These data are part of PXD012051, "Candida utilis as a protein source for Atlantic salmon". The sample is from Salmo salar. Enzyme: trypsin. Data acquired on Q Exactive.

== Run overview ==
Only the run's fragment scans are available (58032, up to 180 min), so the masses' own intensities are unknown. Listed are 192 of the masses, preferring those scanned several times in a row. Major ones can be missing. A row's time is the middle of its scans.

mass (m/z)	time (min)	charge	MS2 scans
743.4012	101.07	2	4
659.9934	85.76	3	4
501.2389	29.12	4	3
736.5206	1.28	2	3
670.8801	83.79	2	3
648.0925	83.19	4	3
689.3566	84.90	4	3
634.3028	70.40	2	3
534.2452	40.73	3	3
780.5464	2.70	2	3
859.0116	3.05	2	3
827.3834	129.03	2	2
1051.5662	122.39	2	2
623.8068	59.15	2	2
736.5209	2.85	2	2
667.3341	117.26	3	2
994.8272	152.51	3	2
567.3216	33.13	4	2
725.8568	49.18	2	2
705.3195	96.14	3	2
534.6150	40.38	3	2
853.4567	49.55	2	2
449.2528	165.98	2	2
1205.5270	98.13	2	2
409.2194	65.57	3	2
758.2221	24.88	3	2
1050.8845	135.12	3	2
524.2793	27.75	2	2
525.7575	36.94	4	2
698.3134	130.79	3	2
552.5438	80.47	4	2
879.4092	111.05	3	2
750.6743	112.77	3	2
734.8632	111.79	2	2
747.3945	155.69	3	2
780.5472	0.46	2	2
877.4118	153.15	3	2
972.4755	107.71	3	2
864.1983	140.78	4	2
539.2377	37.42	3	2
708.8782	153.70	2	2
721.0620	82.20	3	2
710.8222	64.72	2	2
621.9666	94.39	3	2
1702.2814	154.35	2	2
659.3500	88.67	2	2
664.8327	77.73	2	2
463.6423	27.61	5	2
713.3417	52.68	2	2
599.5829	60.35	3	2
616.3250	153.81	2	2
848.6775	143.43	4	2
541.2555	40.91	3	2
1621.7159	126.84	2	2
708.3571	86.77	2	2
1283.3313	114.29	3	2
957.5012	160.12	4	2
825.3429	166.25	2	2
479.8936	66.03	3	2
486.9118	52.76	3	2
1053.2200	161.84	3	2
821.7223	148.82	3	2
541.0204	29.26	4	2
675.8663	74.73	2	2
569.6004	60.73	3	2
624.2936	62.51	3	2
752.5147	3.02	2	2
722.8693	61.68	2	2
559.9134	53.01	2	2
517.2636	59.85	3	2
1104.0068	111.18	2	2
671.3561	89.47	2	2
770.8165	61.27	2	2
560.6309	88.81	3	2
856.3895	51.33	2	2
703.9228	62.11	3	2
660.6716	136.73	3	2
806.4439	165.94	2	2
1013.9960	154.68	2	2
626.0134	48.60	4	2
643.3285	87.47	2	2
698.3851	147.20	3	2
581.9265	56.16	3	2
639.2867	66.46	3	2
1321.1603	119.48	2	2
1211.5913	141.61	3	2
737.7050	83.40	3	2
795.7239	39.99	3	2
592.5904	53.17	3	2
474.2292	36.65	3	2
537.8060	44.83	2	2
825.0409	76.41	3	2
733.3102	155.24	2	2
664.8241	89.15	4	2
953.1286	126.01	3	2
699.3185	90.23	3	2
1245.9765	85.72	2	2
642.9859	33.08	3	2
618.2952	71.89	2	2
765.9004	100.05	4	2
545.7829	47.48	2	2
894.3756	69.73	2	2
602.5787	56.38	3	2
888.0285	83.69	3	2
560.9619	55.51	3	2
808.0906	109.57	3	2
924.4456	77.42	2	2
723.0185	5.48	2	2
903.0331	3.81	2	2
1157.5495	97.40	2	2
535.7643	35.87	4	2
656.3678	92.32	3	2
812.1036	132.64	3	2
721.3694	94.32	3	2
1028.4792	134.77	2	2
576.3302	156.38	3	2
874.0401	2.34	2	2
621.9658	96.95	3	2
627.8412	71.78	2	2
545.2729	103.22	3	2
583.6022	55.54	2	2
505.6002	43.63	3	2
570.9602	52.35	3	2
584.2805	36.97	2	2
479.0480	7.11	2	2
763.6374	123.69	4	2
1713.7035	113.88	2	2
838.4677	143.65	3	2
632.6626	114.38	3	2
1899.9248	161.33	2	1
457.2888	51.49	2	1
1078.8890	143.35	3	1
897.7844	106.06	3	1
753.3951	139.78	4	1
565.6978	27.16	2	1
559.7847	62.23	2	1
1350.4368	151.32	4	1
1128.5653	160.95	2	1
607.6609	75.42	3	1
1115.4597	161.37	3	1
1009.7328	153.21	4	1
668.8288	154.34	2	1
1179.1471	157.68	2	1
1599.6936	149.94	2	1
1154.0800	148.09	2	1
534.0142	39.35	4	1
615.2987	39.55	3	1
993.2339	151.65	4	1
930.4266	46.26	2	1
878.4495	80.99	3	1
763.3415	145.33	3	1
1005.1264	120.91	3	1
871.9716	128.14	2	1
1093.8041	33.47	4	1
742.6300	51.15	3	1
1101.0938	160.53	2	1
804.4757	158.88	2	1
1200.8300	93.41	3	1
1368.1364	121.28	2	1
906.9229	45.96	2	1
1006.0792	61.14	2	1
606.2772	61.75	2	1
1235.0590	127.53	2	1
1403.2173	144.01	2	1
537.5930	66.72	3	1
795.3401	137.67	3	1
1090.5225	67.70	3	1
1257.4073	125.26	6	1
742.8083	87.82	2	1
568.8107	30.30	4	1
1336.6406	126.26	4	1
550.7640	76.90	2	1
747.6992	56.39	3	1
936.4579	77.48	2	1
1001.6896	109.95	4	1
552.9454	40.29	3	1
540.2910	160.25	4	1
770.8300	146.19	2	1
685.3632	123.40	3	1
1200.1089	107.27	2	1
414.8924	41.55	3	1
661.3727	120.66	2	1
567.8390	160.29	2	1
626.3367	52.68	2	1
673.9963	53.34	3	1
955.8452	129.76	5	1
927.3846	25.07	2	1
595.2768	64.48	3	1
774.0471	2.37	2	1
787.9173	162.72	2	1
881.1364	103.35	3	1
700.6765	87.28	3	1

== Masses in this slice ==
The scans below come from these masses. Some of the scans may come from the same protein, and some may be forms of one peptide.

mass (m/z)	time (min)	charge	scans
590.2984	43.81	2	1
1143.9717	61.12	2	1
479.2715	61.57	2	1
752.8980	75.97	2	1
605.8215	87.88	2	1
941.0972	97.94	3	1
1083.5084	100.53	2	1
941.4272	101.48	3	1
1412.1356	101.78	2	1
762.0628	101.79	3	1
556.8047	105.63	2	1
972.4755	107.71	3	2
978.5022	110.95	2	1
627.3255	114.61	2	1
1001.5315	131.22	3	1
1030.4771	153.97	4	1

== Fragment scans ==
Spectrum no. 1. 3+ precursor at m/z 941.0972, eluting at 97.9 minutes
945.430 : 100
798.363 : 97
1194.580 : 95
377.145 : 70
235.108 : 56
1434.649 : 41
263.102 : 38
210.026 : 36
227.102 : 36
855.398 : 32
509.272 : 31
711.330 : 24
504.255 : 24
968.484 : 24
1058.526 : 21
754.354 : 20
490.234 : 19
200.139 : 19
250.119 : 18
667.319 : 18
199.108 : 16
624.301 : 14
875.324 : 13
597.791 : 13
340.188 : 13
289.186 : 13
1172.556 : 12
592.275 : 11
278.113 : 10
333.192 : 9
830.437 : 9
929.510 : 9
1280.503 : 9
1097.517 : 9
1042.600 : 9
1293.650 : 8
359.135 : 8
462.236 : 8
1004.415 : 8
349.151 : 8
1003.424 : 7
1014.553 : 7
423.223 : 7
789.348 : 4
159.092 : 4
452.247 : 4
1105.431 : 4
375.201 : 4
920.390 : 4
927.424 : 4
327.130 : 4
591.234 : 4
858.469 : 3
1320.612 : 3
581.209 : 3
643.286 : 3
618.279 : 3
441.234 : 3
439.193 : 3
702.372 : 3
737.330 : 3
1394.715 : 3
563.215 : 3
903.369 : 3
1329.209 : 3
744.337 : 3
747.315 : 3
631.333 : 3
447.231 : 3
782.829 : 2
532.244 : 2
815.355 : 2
Candidate sequences:
* NYKPDNGMTSGDFTVPEITSYGNWK	99%
From: Complement C3 isoform X1 (LOC106564830, A0A1S3L7F1)
Peak annotations: 159.09 immonium W | 250.12 a2 | 278.11 b2 | 327.13 internal PDN | 333.19 y2 | 340.19 internal PEI | 377.15 internal GMTS | 441.23 internal PEIT | 447.23 y3 | 504.26 y4 | 597.79 y10(2+) | 618.28 b5 | 667.32 y5 | 737.33 y6-NH3 | 754.35 y6 | 789.35 b7 | 855.40 y7 | 903.37 b8-NH3 | 920.39 b8 | 968.48 y8 | 1003.42 b9-H2O | 1004.42 b9-NH3 | 1097.52 y9 | 1194.58 y10 | 1280.50 b12 | 1293.65 y11 | 1394.72 y12

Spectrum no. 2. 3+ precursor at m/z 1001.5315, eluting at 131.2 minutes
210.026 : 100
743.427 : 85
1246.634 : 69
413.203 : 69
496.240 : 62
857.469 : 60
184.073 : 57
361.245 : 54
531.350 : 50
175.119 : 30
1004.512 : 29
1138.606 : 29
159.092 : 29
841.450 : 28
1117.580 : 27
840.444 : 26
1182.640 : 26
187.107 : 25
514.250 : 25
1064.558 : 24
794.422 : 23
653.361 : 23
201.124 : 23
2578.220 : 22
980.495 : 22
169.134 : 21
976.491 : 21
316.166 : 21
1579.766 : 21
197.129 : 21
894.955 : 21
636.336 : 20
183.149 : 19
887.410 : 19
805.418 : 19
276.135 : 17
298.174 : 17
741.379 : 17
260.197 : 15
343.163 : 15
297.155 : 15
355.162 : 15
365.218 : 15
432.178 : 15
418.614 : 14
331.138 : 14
Candidate sequences:
* VFSLNSGLVPVTDTINVEIM[+15.9949]NPDGITLK	90%
From: Complement C3 isoform X1 (LOC106564830, A0A1S3L7F1)
Peak annotations: 260.20 y2 | 298.17 internal PVT | 316.17 b3-H2O | 343.16 internal NVE | 361.25 y3 | 413.20 internal PVTD | 514.25 internal PVTDT | 531.35 y5 | 743.43 y7 | 840.44 y8-NH3 | 841.45 y8-NH3 M+1 | 857.47 y8 | 894.96 y16(2+) | 1004.51 y9 | 1182.64 y11-CH4SO | 1246.63 y11

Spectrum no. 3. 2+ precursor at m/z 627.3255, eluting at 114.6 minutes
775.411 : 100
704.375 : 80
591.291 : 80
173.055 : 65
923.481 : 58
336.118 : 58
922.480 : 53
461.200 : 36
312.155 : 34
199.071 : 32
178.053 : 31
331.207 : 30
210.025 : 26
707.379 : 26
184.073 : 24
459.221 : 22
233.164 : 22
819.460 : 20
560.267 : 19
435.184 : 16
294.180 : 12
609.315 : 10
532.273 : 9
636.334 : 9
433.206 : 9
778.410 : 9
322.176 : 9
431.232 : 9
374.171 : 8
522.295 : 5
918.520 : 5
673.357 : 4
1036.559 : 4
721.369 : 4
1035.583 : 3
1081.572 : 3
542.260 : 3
Candidate sequences:
* [+43.0058]-EYVLPSFEVK	90%
From: Complement C3 isoform X1 (LOC106564830, A0A1S3L7F1)
Peak annotations: 173.06 b1 | 336.12 b2 | 435.18 b3 | 522.30 y4 | 609.32 y5 | 819.46 y7 | 918.52 y8 | 1081.57 y9

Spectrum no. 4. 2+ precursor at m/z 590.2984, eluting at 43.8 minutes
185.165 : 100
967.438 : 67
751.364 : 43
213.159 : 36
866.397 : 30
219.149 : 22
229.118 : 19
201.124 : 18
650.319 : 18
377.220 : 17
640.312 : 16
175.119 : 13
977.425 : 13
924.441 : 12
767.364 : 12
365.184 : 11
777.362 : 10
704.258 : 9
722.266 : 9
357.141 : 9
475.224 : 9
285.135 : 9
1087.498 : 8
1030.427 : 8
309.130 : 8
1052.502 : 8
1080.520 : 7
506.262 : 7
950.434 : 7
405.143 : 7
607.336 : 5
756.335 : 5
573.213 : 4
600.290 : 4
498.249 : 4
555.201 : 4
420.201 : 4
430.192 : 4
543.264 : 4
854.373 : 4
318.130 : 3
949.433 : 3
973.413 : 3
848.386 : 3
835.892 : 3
Candidate sequences:
* VLTDTGSEMVK	99%
From: Complement C3 isoform X1 (LOC106564830, A0A1S3L7F1)
Peak annotations: 185.17 a2 | 213.16 b2 | 318.13 internal TDT | 377.22 y3 | 405.14 internal GSEM | 475.22 y9-H2O(2+) | 506.26 y4 | 650.32 y6 | 751.36 y7 | 848.39 y8-H2O | 866.40 y8 | 949.43 y9-H2O | 967.44 y9 | 1080.52 y10

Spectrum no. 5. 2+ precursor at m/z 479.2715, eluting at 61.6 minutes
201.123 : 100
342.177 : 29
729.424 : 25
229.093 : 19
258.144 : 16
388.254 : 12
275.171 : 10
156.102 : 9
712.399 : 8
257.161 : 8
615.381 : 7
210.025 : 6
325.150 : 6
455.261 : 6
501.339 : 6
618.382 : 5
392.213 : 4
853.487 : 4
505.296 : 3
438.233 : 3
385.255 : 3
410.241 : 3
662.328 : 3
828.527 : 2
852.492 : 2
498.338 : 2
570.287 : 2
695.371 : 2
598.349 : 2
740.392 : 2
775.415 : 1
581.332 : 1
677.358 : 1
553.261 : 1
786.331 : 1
Candidate sequences:
* DINNLLQK	99%
From: Complement C3 isoform X1 (LOC106564830, A0A1S3L7F1)
Peak annotations: 201.12 a2 | 229.09 internal NN | 257.16 y2-H2O | 258.14 y2-NH3 | 275.17 y2 | 325.15 b3-H2O | 342.18 internal INN | 388.25 y3 | 455.26 internal INNL | 501.34 y4 | 553.26 b5-NH3 | 570.29 b5 | 598.35 y5-NH3 | 615.38 y5 | 712.40 y6-NH3 | 729.42 y6

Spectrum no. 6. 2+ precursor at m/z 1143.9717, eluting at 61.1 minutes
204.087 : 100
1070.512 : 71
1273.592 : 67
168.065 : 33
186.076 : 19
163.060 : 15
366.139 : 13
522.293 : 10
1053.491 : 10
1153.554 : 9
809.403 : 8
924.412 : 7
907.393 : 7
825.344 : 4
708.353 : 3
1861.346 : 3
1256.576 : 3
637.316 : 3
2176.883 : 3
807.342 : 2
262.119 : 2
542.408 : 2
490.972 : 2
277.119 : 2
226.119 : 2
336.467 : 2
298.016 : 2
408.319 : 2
Candidate sequences:
* N[+1216.4229]FTADFEVK	90%
From: Complement C3 isoform X1 (LOC106564830, A0A1S3L7F1)
Peak annotations: 168.07 oxonium HexNAc-2H2O | 186.08 oxonium HexNAc-H2O | 204.09 oxonium HexNAc | 262.12 b2 | 277.12 internal FE | 366.14 oxonium HexHexNAc | 522.29 y4 | 637.32 y5 | 708.35 y6 | 809.40 y7 | 825.34 b7 | 907.39 b8-NH3 | 924.41 b8 | 1070.51 Y0 | 1273.59 Y1

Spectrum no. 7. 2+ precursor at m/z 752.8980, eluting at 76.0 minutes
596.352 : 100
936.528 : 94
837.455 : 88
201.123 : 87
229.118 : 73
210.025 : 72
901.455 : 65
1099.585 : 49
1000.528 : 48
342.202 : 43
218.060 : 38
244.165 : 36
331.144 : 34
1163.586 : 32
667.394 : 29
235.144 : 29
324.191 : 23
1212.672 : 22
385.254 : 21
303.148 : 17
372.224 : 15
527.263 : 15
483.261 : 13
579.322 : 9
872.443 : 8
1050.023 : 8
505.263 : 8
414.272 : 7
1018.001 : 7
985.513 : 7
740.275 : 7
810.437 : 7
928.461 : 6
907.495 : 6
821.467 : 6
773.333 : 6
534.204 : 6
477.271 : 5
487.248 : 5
Candidate sequences:
* EVLYVM[+15.9949]SAPNPLR	99%
From: Complement C3 isoform X1 (LOC106564830, A0A1S3L7F1)
Peak annotations: 201.12 a2 | 229.12 b2 | 324.19 b3-H2O | 342.20 b3 | 385.25 y3 | 477.27 a4 | 487.25 b4-H2O | 505.26 b4 | 579.32 y5-NH3 | 596.35 y5 | 667.39 y6 | 837.46 y8-CH4SO | 901.46 y8 | 936.53 y9-CH4SO | 1000.53 y9 | 1099.59 y10-CH4SO | 1163.59 y10 | 1212.67 y11-CH4SO

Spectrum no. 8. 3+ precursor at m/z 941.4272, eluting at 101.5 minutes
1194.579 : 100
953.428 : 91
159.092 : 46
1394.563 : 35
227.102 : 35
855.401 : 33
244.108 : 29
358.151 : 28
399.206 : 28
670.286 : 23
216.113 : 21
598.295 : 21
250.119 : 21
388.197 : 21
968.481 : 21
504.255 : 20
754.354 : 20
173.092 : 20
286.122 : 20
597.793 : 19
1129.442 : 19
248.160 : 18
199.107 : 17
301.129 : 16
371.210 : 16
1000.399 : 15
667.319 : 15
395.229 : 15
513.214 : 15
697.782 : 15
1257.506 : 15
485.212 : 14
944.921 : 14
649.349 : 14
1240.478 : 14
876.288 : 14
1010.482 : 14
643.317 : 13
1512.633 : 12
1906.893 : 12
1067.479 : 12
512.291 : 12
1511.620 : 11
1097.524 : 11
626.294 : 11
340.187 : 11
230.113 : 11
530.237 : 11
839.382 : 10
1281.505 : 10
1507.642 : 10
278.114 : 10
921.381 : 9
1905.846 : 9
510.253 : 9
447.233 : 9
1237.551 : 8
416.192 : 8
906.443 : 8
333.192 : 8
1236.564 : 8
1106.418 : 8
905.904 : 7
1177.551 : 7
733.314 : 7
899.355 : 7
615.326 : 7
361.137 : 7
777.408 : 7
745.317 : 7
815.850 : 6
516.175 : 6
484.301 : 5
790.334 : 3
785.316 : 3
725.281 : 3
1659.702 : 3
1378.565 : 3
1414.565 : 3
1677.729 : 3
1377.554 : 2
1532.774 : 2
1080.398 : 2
Against scan 1, the neutral mass is about 0.99 Da heavier. Shared peaks include that scan's y4, y5, y6, y7, y8, y9, y10 and y10(2+). Shifted by that mass: that scan's b7 to 790.33, b8 to 921.38, b12 to 1281.51.
Candidate sequences:
* NYKPDN[+0.9840]GMTSGDFTVPEITSYGNWK	98%
From: Complement C3 isoform X1 (LOC106564830, A0A1S3L7F1)
Peak annotations: 159.09 immonium W | 250.12 a2 | 278.11 b2 | 333.19 y2 | 340.19 internal PEI | 358.15 b6-H2O(2+) | 361.14 internal TSGD | 388.20 b3-H2O | 447.23 y3 | 504.26 y4 | 516.18 internal PDN[+0.9840]GM | 597.79 y10(2+) | 598.30 y10(2+) M+1 | 667.32 y5 | 733.31 b6 | 754.35 y6 | 790.33 b7 | 855.40 y7 | 921.38 b8 | 968.48 y8 | 1097.52 y9 | 1177.55 y10-NH3 | 1194.58 y10 | 1281.51 b12 | 1511.62 b14-H2O | 1512.63 b14-H2O M+1

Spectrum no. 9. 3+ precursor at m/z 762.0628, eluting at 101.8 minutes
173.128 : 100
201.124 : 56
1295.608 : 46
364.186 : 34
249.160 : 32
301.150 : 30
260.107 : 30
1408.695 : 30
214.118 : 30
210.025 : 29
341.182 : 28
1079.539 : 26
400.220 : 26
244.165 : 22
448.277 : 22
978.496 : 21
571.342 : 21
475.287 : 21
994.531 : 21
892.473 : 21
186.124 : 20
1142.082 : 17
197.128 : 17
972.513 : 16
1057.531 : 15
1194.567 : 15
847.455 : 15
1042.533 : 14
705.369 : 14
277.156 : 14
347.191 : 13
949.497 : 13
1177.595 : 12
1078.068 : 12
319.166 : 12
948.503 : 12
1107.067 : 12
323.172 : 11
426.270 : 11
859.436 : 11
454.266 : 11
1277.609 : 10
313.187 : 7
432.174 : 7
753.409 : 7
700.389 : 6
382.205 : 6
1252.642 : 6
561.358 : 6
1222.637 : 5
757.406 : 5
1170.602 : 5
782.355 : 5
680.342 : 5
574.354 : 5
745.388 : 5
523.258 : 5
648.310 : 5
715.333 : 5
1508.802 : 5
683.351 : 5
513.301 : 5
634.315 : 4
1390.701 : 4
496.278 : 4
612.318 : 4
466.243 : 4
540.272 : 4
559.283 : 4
Candidate sequences:
* SLYISVNVLTDTGSEMVKAEK	99%
From: Complement C3 isoform X1 (LOC106564830, A0A1S3L7F1)
Peak annotations: 173.13 a2 | 201.12 b2 | 301.15 internal SVN | 313.19 internal VNV | 347.19 y3 | 364.19 b3 | 400.22 internal SVNV | 426.27 internal VNVL | 475.29 y4 | 540.27 y10(2+) | 574.35 y5 | 648.31 y12(2+) | 745.39 y14-H2O(2+) | 978.50 y9 | 1042.53 y19(2+) | 1079.54 y10 | 1194.57 y11 | 1277.61 y12-H2O | 1295.61 y12 | 1408.70 y13

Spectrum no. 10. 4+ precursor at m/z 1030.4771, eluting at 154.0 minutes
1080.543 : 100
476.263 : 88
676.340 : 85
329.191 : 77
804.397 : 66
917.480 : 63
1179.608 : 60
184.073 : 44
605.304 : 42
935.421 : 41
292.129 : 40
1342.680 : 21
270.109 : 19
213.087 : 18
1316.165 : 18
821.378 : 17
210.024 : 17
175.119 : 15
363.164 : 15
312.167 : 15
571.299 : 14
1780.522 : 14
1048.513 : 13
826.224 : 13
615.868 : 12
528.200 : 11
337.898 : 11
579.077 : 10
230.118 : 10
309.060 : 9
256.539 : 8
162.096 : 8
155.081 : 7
Candidate sequences:
* YQALMDVNILEGPDFFDEDYTGNQYVYLQAEFPGR at M+1	85%
From: Complement C3 isoform X1 (LOC106564830, A0A1S3L7F1)
Peak annotations: 155.08 internal GP | 175.12 y1 | 213.09 internal PD | 230.12 y4-NH3(2+) | 270.11 internal GPD | 292.13 b2 | 312.17 y3-NH3 | 329.19 y3 | 363.16 b3 | 476.26 y4 | 605.30 y5 | 676.34 y6 | 804.40 y7 | 821.38 b7 | 917.48 y8 | 935.42 b8 | 1048.51 b9 | 1080.54 y9 | 1179.61 y10 | 1342.68 y11

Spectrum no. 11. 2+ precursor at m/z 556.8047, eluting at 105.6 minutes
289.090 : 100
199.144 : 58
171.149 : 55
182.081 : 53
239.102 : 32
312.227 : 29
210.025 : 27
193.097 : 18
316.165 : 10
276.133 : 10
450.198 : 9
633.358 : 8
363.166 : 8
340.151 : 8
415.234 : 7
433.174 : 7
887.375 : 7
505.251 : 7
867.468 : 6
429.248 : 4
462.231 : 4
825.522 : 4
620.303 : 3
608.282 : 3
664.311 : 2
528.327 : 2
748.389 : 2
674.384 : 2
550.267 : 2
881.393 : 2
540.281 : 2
Candidate sequences:
* VVLVSFQTGY	99%
From: Complement C3 isoform X1 (LOC106564830, A0A1S3L7F1)
Peak annotations: 171.15 a2 | 182.08 y1 | 199.14 b2 | 239.10 y2 | 276.13 internal FQ | 312.23 b3 | 340.15 y3 | 363.17 internal SFQ | 450.20 y4-H2O | 462.23 internal VSFQ

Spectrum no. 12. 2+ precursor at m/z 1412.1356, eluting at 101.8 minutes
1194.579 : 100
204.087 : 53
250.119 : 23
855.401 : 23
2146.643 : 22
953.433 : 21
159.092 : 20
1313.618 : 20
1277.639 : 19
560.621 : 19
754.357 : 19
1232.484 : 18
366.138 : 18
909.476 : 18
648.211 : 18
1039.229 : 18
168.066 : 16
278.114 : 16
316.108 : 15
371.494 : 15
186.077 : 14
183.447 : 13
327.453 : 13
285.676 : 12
Candidate sequences:
* NYKPDN[+0.9840]GMTSGDFTVPEITSYGNWK at M+1	55%
From: Complement C3 isoform X1 (LOC106564830, A0A1S3L7F1), if the peptide is right
Peak annotations: 159.09 immonium W | 250.12 a2 | 278.11 b2 | 754.36 y6 | 855.40 y7 | 1194.58 y10

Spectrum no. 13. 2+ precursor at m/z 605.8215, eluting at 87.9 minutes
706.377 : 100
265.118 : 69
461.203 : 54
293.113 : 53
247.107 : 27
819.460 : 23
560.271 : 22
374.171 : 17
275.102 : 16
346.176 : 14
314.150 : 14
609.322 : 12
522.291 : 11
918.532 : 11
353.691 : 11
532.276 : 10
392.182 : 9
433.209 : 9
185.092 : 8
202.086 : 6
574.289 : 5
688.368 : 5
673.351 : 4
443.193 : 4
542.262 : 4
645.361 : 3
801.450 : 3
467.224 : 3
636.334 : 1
Relative to scan 3, this peptide measures about 43.01 Da lighter. The peaks in common include that scan's y4, y5, y7 and y8. Moved by the same mass: that scan's b2 to 293.11, b3 to 392.18.
Candidate sequences:
* EYVLPSFEVK	99%
From: Complement C3 isoform X1 (LOC106564830, A0A1S3L7F1)
Peak annotations: 185.09 internal PS | 265.12 a2 | 275.10 b2-H2O | 293.11 b2 | 353.69 y6(2+) | 374.17 b3-H2O | 392.18 b3 | 461.20 internal PSFE | 522.29 y4 | 560.27 internal PSFEV | 609.32 y5 | 688.37 y6-H2O | 706.38 y6 | 801.45 y7-H2O | 819.46 y7 | 918.53 y8

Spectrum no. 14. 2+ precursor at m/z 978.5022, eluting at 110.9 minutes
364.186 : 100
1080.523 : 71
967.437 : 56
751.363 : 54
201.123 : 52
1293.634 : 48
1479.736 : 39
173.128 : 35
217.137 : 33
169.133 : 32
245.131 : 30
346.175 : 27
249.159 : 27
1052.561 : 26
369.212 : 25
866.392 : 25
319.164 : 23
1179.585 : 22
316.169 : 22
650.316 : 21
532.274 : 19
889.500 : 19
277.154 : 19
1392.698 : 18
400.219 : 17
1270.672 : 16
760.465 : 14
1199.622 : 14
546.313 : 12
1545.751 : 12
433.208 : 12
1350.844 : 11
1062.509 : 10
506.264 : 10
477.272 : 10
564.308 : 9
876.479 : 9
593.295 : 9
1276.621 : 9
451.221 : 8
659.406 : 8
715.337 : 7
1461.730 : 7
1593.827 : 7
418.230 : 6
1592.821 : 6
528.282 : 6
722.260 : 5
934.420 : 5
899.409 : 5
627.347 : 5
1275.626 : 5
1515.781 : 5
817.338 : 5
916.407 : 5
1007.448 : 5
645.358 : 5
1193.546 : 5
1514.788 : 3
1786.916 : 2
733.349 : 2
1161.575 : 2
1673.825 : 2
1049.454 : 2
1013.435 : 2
Compared with scan 9, the neutral mass is about 328.18 Da lighter. Recurring here: scan 9's b2 and b3. Moved by the same mass: that scan's y9 to 650.32 (y6 here), y10 to 751.36 (y7 here), y11 to 866.39 (y8 here), y12 to 967.44 (y9 here), y13 to 1080.52 (y10 here).
Candidate sequences:
* SLYISVNVLTDTGSEMVK	99%
From: Complement C3 isoform X1 (LOC106564830, A0A1S3L7F1)
Peak annotations: 173.13 a2 | 201.12 b2 | 249.16 internal LY-CO | 277.15 internal LY | 346.18 b3-H2O | 364.19 b3 | 400.22 internal SVNV | 477.27 b4 | 506.26 y4 | 564.31 b5 | 593.30 y5 | 645.36 b6-H2O | 650.32 y6 | 733.35 y7-H2O | 751.36 y7 | 866.39 y8 | 876.48 b8 | 967.44 y9 | 1062.51 y10-H2O | 1080.52 y10 | 1161.58 y11-H2O | 1179.59 y11 | 1275.63 y12-H2O | 1276.62 y12-NH3 | 1293.63 y12 | 1392.70 y13 | 1461.73 y14-H2O | 1479.74 y14 | 1592.82 y15 | 1593.83 y15 M+1

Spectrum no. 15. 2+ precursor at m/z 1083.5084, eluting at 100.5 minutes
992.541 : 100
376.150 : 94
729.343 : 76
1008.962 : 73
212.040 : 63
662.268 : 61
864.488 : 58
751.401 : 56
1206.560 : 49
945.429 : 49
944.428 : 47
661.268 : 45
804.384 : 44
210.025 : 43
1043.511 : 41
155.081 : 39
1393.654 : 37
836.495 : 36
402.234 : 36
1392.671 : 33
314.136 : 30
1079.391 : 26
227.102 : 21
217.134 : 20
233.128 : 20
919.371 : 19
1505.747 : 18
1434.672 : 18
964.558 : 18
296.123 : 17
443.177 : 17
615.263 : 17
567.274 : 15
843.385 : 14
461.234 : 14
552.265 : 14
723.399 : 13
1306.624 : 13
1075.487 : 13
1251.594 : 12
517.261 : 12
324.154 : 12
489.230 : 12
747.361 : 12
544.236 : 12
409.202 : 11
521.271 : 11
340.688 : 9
Candidate sequences:
* PGMPYDISVYVTNPDDSPAK	99%
From: Complement C3 isoform X1 (LOC106564830, A0A1S3L7F1)
Peak annotations: 155.08 b2 | 376.15 internal PYD | 402.23 y4 | 517.26 y5 | 615.26 y6-NH3 | 661.27 b6 | 729.34 y7 | 843.39 y8 | 944.43 y9 | 945.43 y9 M+1 | 1043.51 y10 | 1206.56 y11 | 1392.67 y13 | 1505.75 y14

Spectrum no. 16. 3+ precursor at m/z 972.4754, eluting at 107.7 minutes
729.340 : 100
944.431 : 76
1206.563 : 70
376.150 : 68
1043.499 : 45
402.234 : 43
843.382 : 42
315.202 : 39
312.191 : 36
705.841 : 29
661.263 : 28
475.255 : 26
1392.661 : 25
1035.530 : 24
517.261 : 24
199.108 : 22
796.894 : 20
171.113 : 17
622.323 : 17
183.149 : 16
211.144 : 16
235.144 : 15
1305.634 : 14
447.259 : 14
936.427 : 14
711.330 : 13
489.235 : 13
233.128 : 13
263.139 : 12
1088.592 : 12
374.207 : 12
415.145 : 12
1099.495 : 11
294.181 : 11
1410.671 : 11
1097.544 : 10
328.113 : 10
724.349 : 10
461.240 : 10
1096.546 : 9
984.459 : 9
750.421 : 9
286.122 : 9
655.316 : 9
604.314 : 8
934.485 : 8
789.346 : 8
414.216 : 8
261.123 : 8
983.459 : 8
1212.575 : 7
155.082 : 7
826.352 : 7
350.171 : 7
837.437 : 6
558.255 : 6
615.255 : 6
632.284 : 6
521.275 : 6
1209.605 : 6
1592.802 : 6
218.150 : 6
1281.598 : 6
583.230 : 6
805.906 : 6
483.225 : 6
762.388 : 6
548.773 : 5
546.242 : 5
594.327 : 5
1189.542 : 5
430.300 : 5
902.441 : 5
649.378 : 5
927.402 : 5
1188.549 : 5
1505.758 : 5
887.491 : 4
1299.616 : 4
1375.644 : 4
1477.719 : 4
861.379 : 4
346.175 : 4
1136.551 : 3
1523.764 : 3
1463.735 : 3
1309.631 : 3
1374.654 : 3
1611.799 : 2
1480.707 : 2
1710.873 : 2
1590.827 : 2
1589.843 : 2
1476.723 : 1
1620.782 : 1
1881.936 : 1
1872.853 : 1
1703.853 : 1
Relative to scan 15, this peptide measures about 749.40 Da heavier. The peaks in common include scan 15's y5, y7, y8, y9, y10, y11, y13 and y14. Shifted by that mass: that scan's b6 to 1410.67 (b12 here).
Candidate sequences:
* TPLYFKPGMPYDISVYVTNPDDSPAK	99%
From: Complement C3 isoform X1 (LOC106564830, A0A1S3L7F1)
Peak annotations: 155.08 internal PG | 171.11 a2 | 183.15 internal PL-CO | 199.11 b2 | 211.14 internal PL | 218.15 y2 | 233.13 internal PY-CO | 235.14 internal VY-CO | 261.12 internal PY | 263.14 internal VY | 286.12 internal PGM | 294.18 b3-H2O | 312.19 b3 | 315.20 y3 | 328.11 internal PDD | 350.17 internal SVY | 374.21 internal PLY | 376.15 internal PYD | 402.23 y4 | 414.22 internal KPGM | 415.15 internal PDDS | 447.26 a4 | 475.26 b4 | 489.24 internal PYDI | 517.26 y5 | 521.28 internal PLYF | 594.33 a5 | 604.31 b5-H2O | 615.26 y6-NH3 | 622.32 b5 | 632.28 y6 | 661.26 internal PGMPYD | 705.84 b12(2+) | 711.33 y7-H2O | 729.34 y7 | 750.42 b6 | 762.39 b13(2+) | 796.89 b14-H2O(2+) | 805.91 b14(2+) | 826.35 y8-NH3 | 843.38 y8 | 927.40 y9-NH3 | 944.43 y9 | 1035.53 b9 | 1043.50 y10 | 1188.55 y11-H2O | 1189.54 y11-NH3 | 1206.56 y11 | 1212.58 y22-NH3(2+) | 1305.63 y12 | 1374.65 y13-H2O | 1375.64 y13-NH3 | 1392.66 y13 | 1410.67 b12 | 1505.76 y14 | 1523.76 b13 | 1620.78 y15

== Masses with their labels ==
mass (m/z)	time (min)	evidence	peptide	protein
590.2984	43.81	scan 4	VLTDTGSEMVK	Complement C3 isoform X1 (A0A1S3L7F1)
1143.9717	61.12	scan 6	N[+1216.4229]FTADFEVK	Complement C3 isoform X1 (A0A1S3L7F1)
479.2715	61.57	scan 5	DINNLLQK	Complement C3 isoform X1 (A0A1S3L7F1)
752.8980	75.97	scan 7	EVLYVM[+15.9949]SAPNPLR	Complement C3 isoform X1 (A0A1S3L7F1)
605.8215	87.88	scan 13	EYVLPSFEVK	Complement C3 isoform X1 (A0A1S3L7F1)
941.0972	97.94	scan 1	NYKPDNGMTSGDFTVPEITSYGNWK	Complement C3 isoform X1 (A0A1S3L7F1)
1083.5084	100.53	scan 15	PGMPYDISVYVTNPDDSPAK	Complement C3 isoform X1 (A0A1S3L7F1)
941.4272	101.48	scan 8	NYKPDN[+0.9840]GMTSGDFTVPEITSYGNWK	Complement C3 isoform X1 (A0A1S3L7F1)
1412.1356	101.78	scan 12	NYKPDN[+0.9840]GMTSGDFTVPEITSYGNWK at M+1 (uncertain)	Complement C3 isoform X1 (A0A1S3L7F1), if the peptide is right
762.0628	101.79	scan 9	SLYISVNVLTDTGSEMVKAEK	Complement C3 isoform X1 (A0A1S3L7F1)
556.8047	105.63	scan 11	VVLVSFQTGY	Complement C3 isoform X1 (A0A1S3L7F1)
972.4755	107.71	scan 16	TPLYFKPGMPYDISVYVTNPDDSPAK	Complement C3 isoform X1 (A0A1S3L7F1)
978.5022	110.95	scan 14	SLYISVNVLTDTGSEMVK	Complement C3 isoform X1 (A0A1S3L7F1)
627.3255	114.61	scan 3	[+43.0058]-EYVLPSFEVK	Complement C3 isoform X1 (A0A1S3L7F1)
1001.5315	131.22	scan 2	VFSLNSGLVPVTDTINVEIM[+15.9949]NPDGITLK	Complement C3 isoform X1 (A0A1S3L7F1)
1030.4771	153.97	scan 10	YQALMDVNILEGPDFFDEDYTGNQYVYLQAEFPGR at M+1	Complement C3 isoform X1 (A0A1S3L7F1)

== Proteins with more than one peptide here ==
- Scans 1, 2, 3, 4, 5, 6, 7, 8, 9, 10, 11, 13, 14, 15 and 16: 13 peptides of Complement C3 isoform X1 (LOC106564830, A0A1S3L7F1). These scans cover residues 23-35, 83-117, 122-131, 151-178, 181-205, 217-235, 312-340 and 357-382 of its 1652 residues. Scan 12 may belong here too.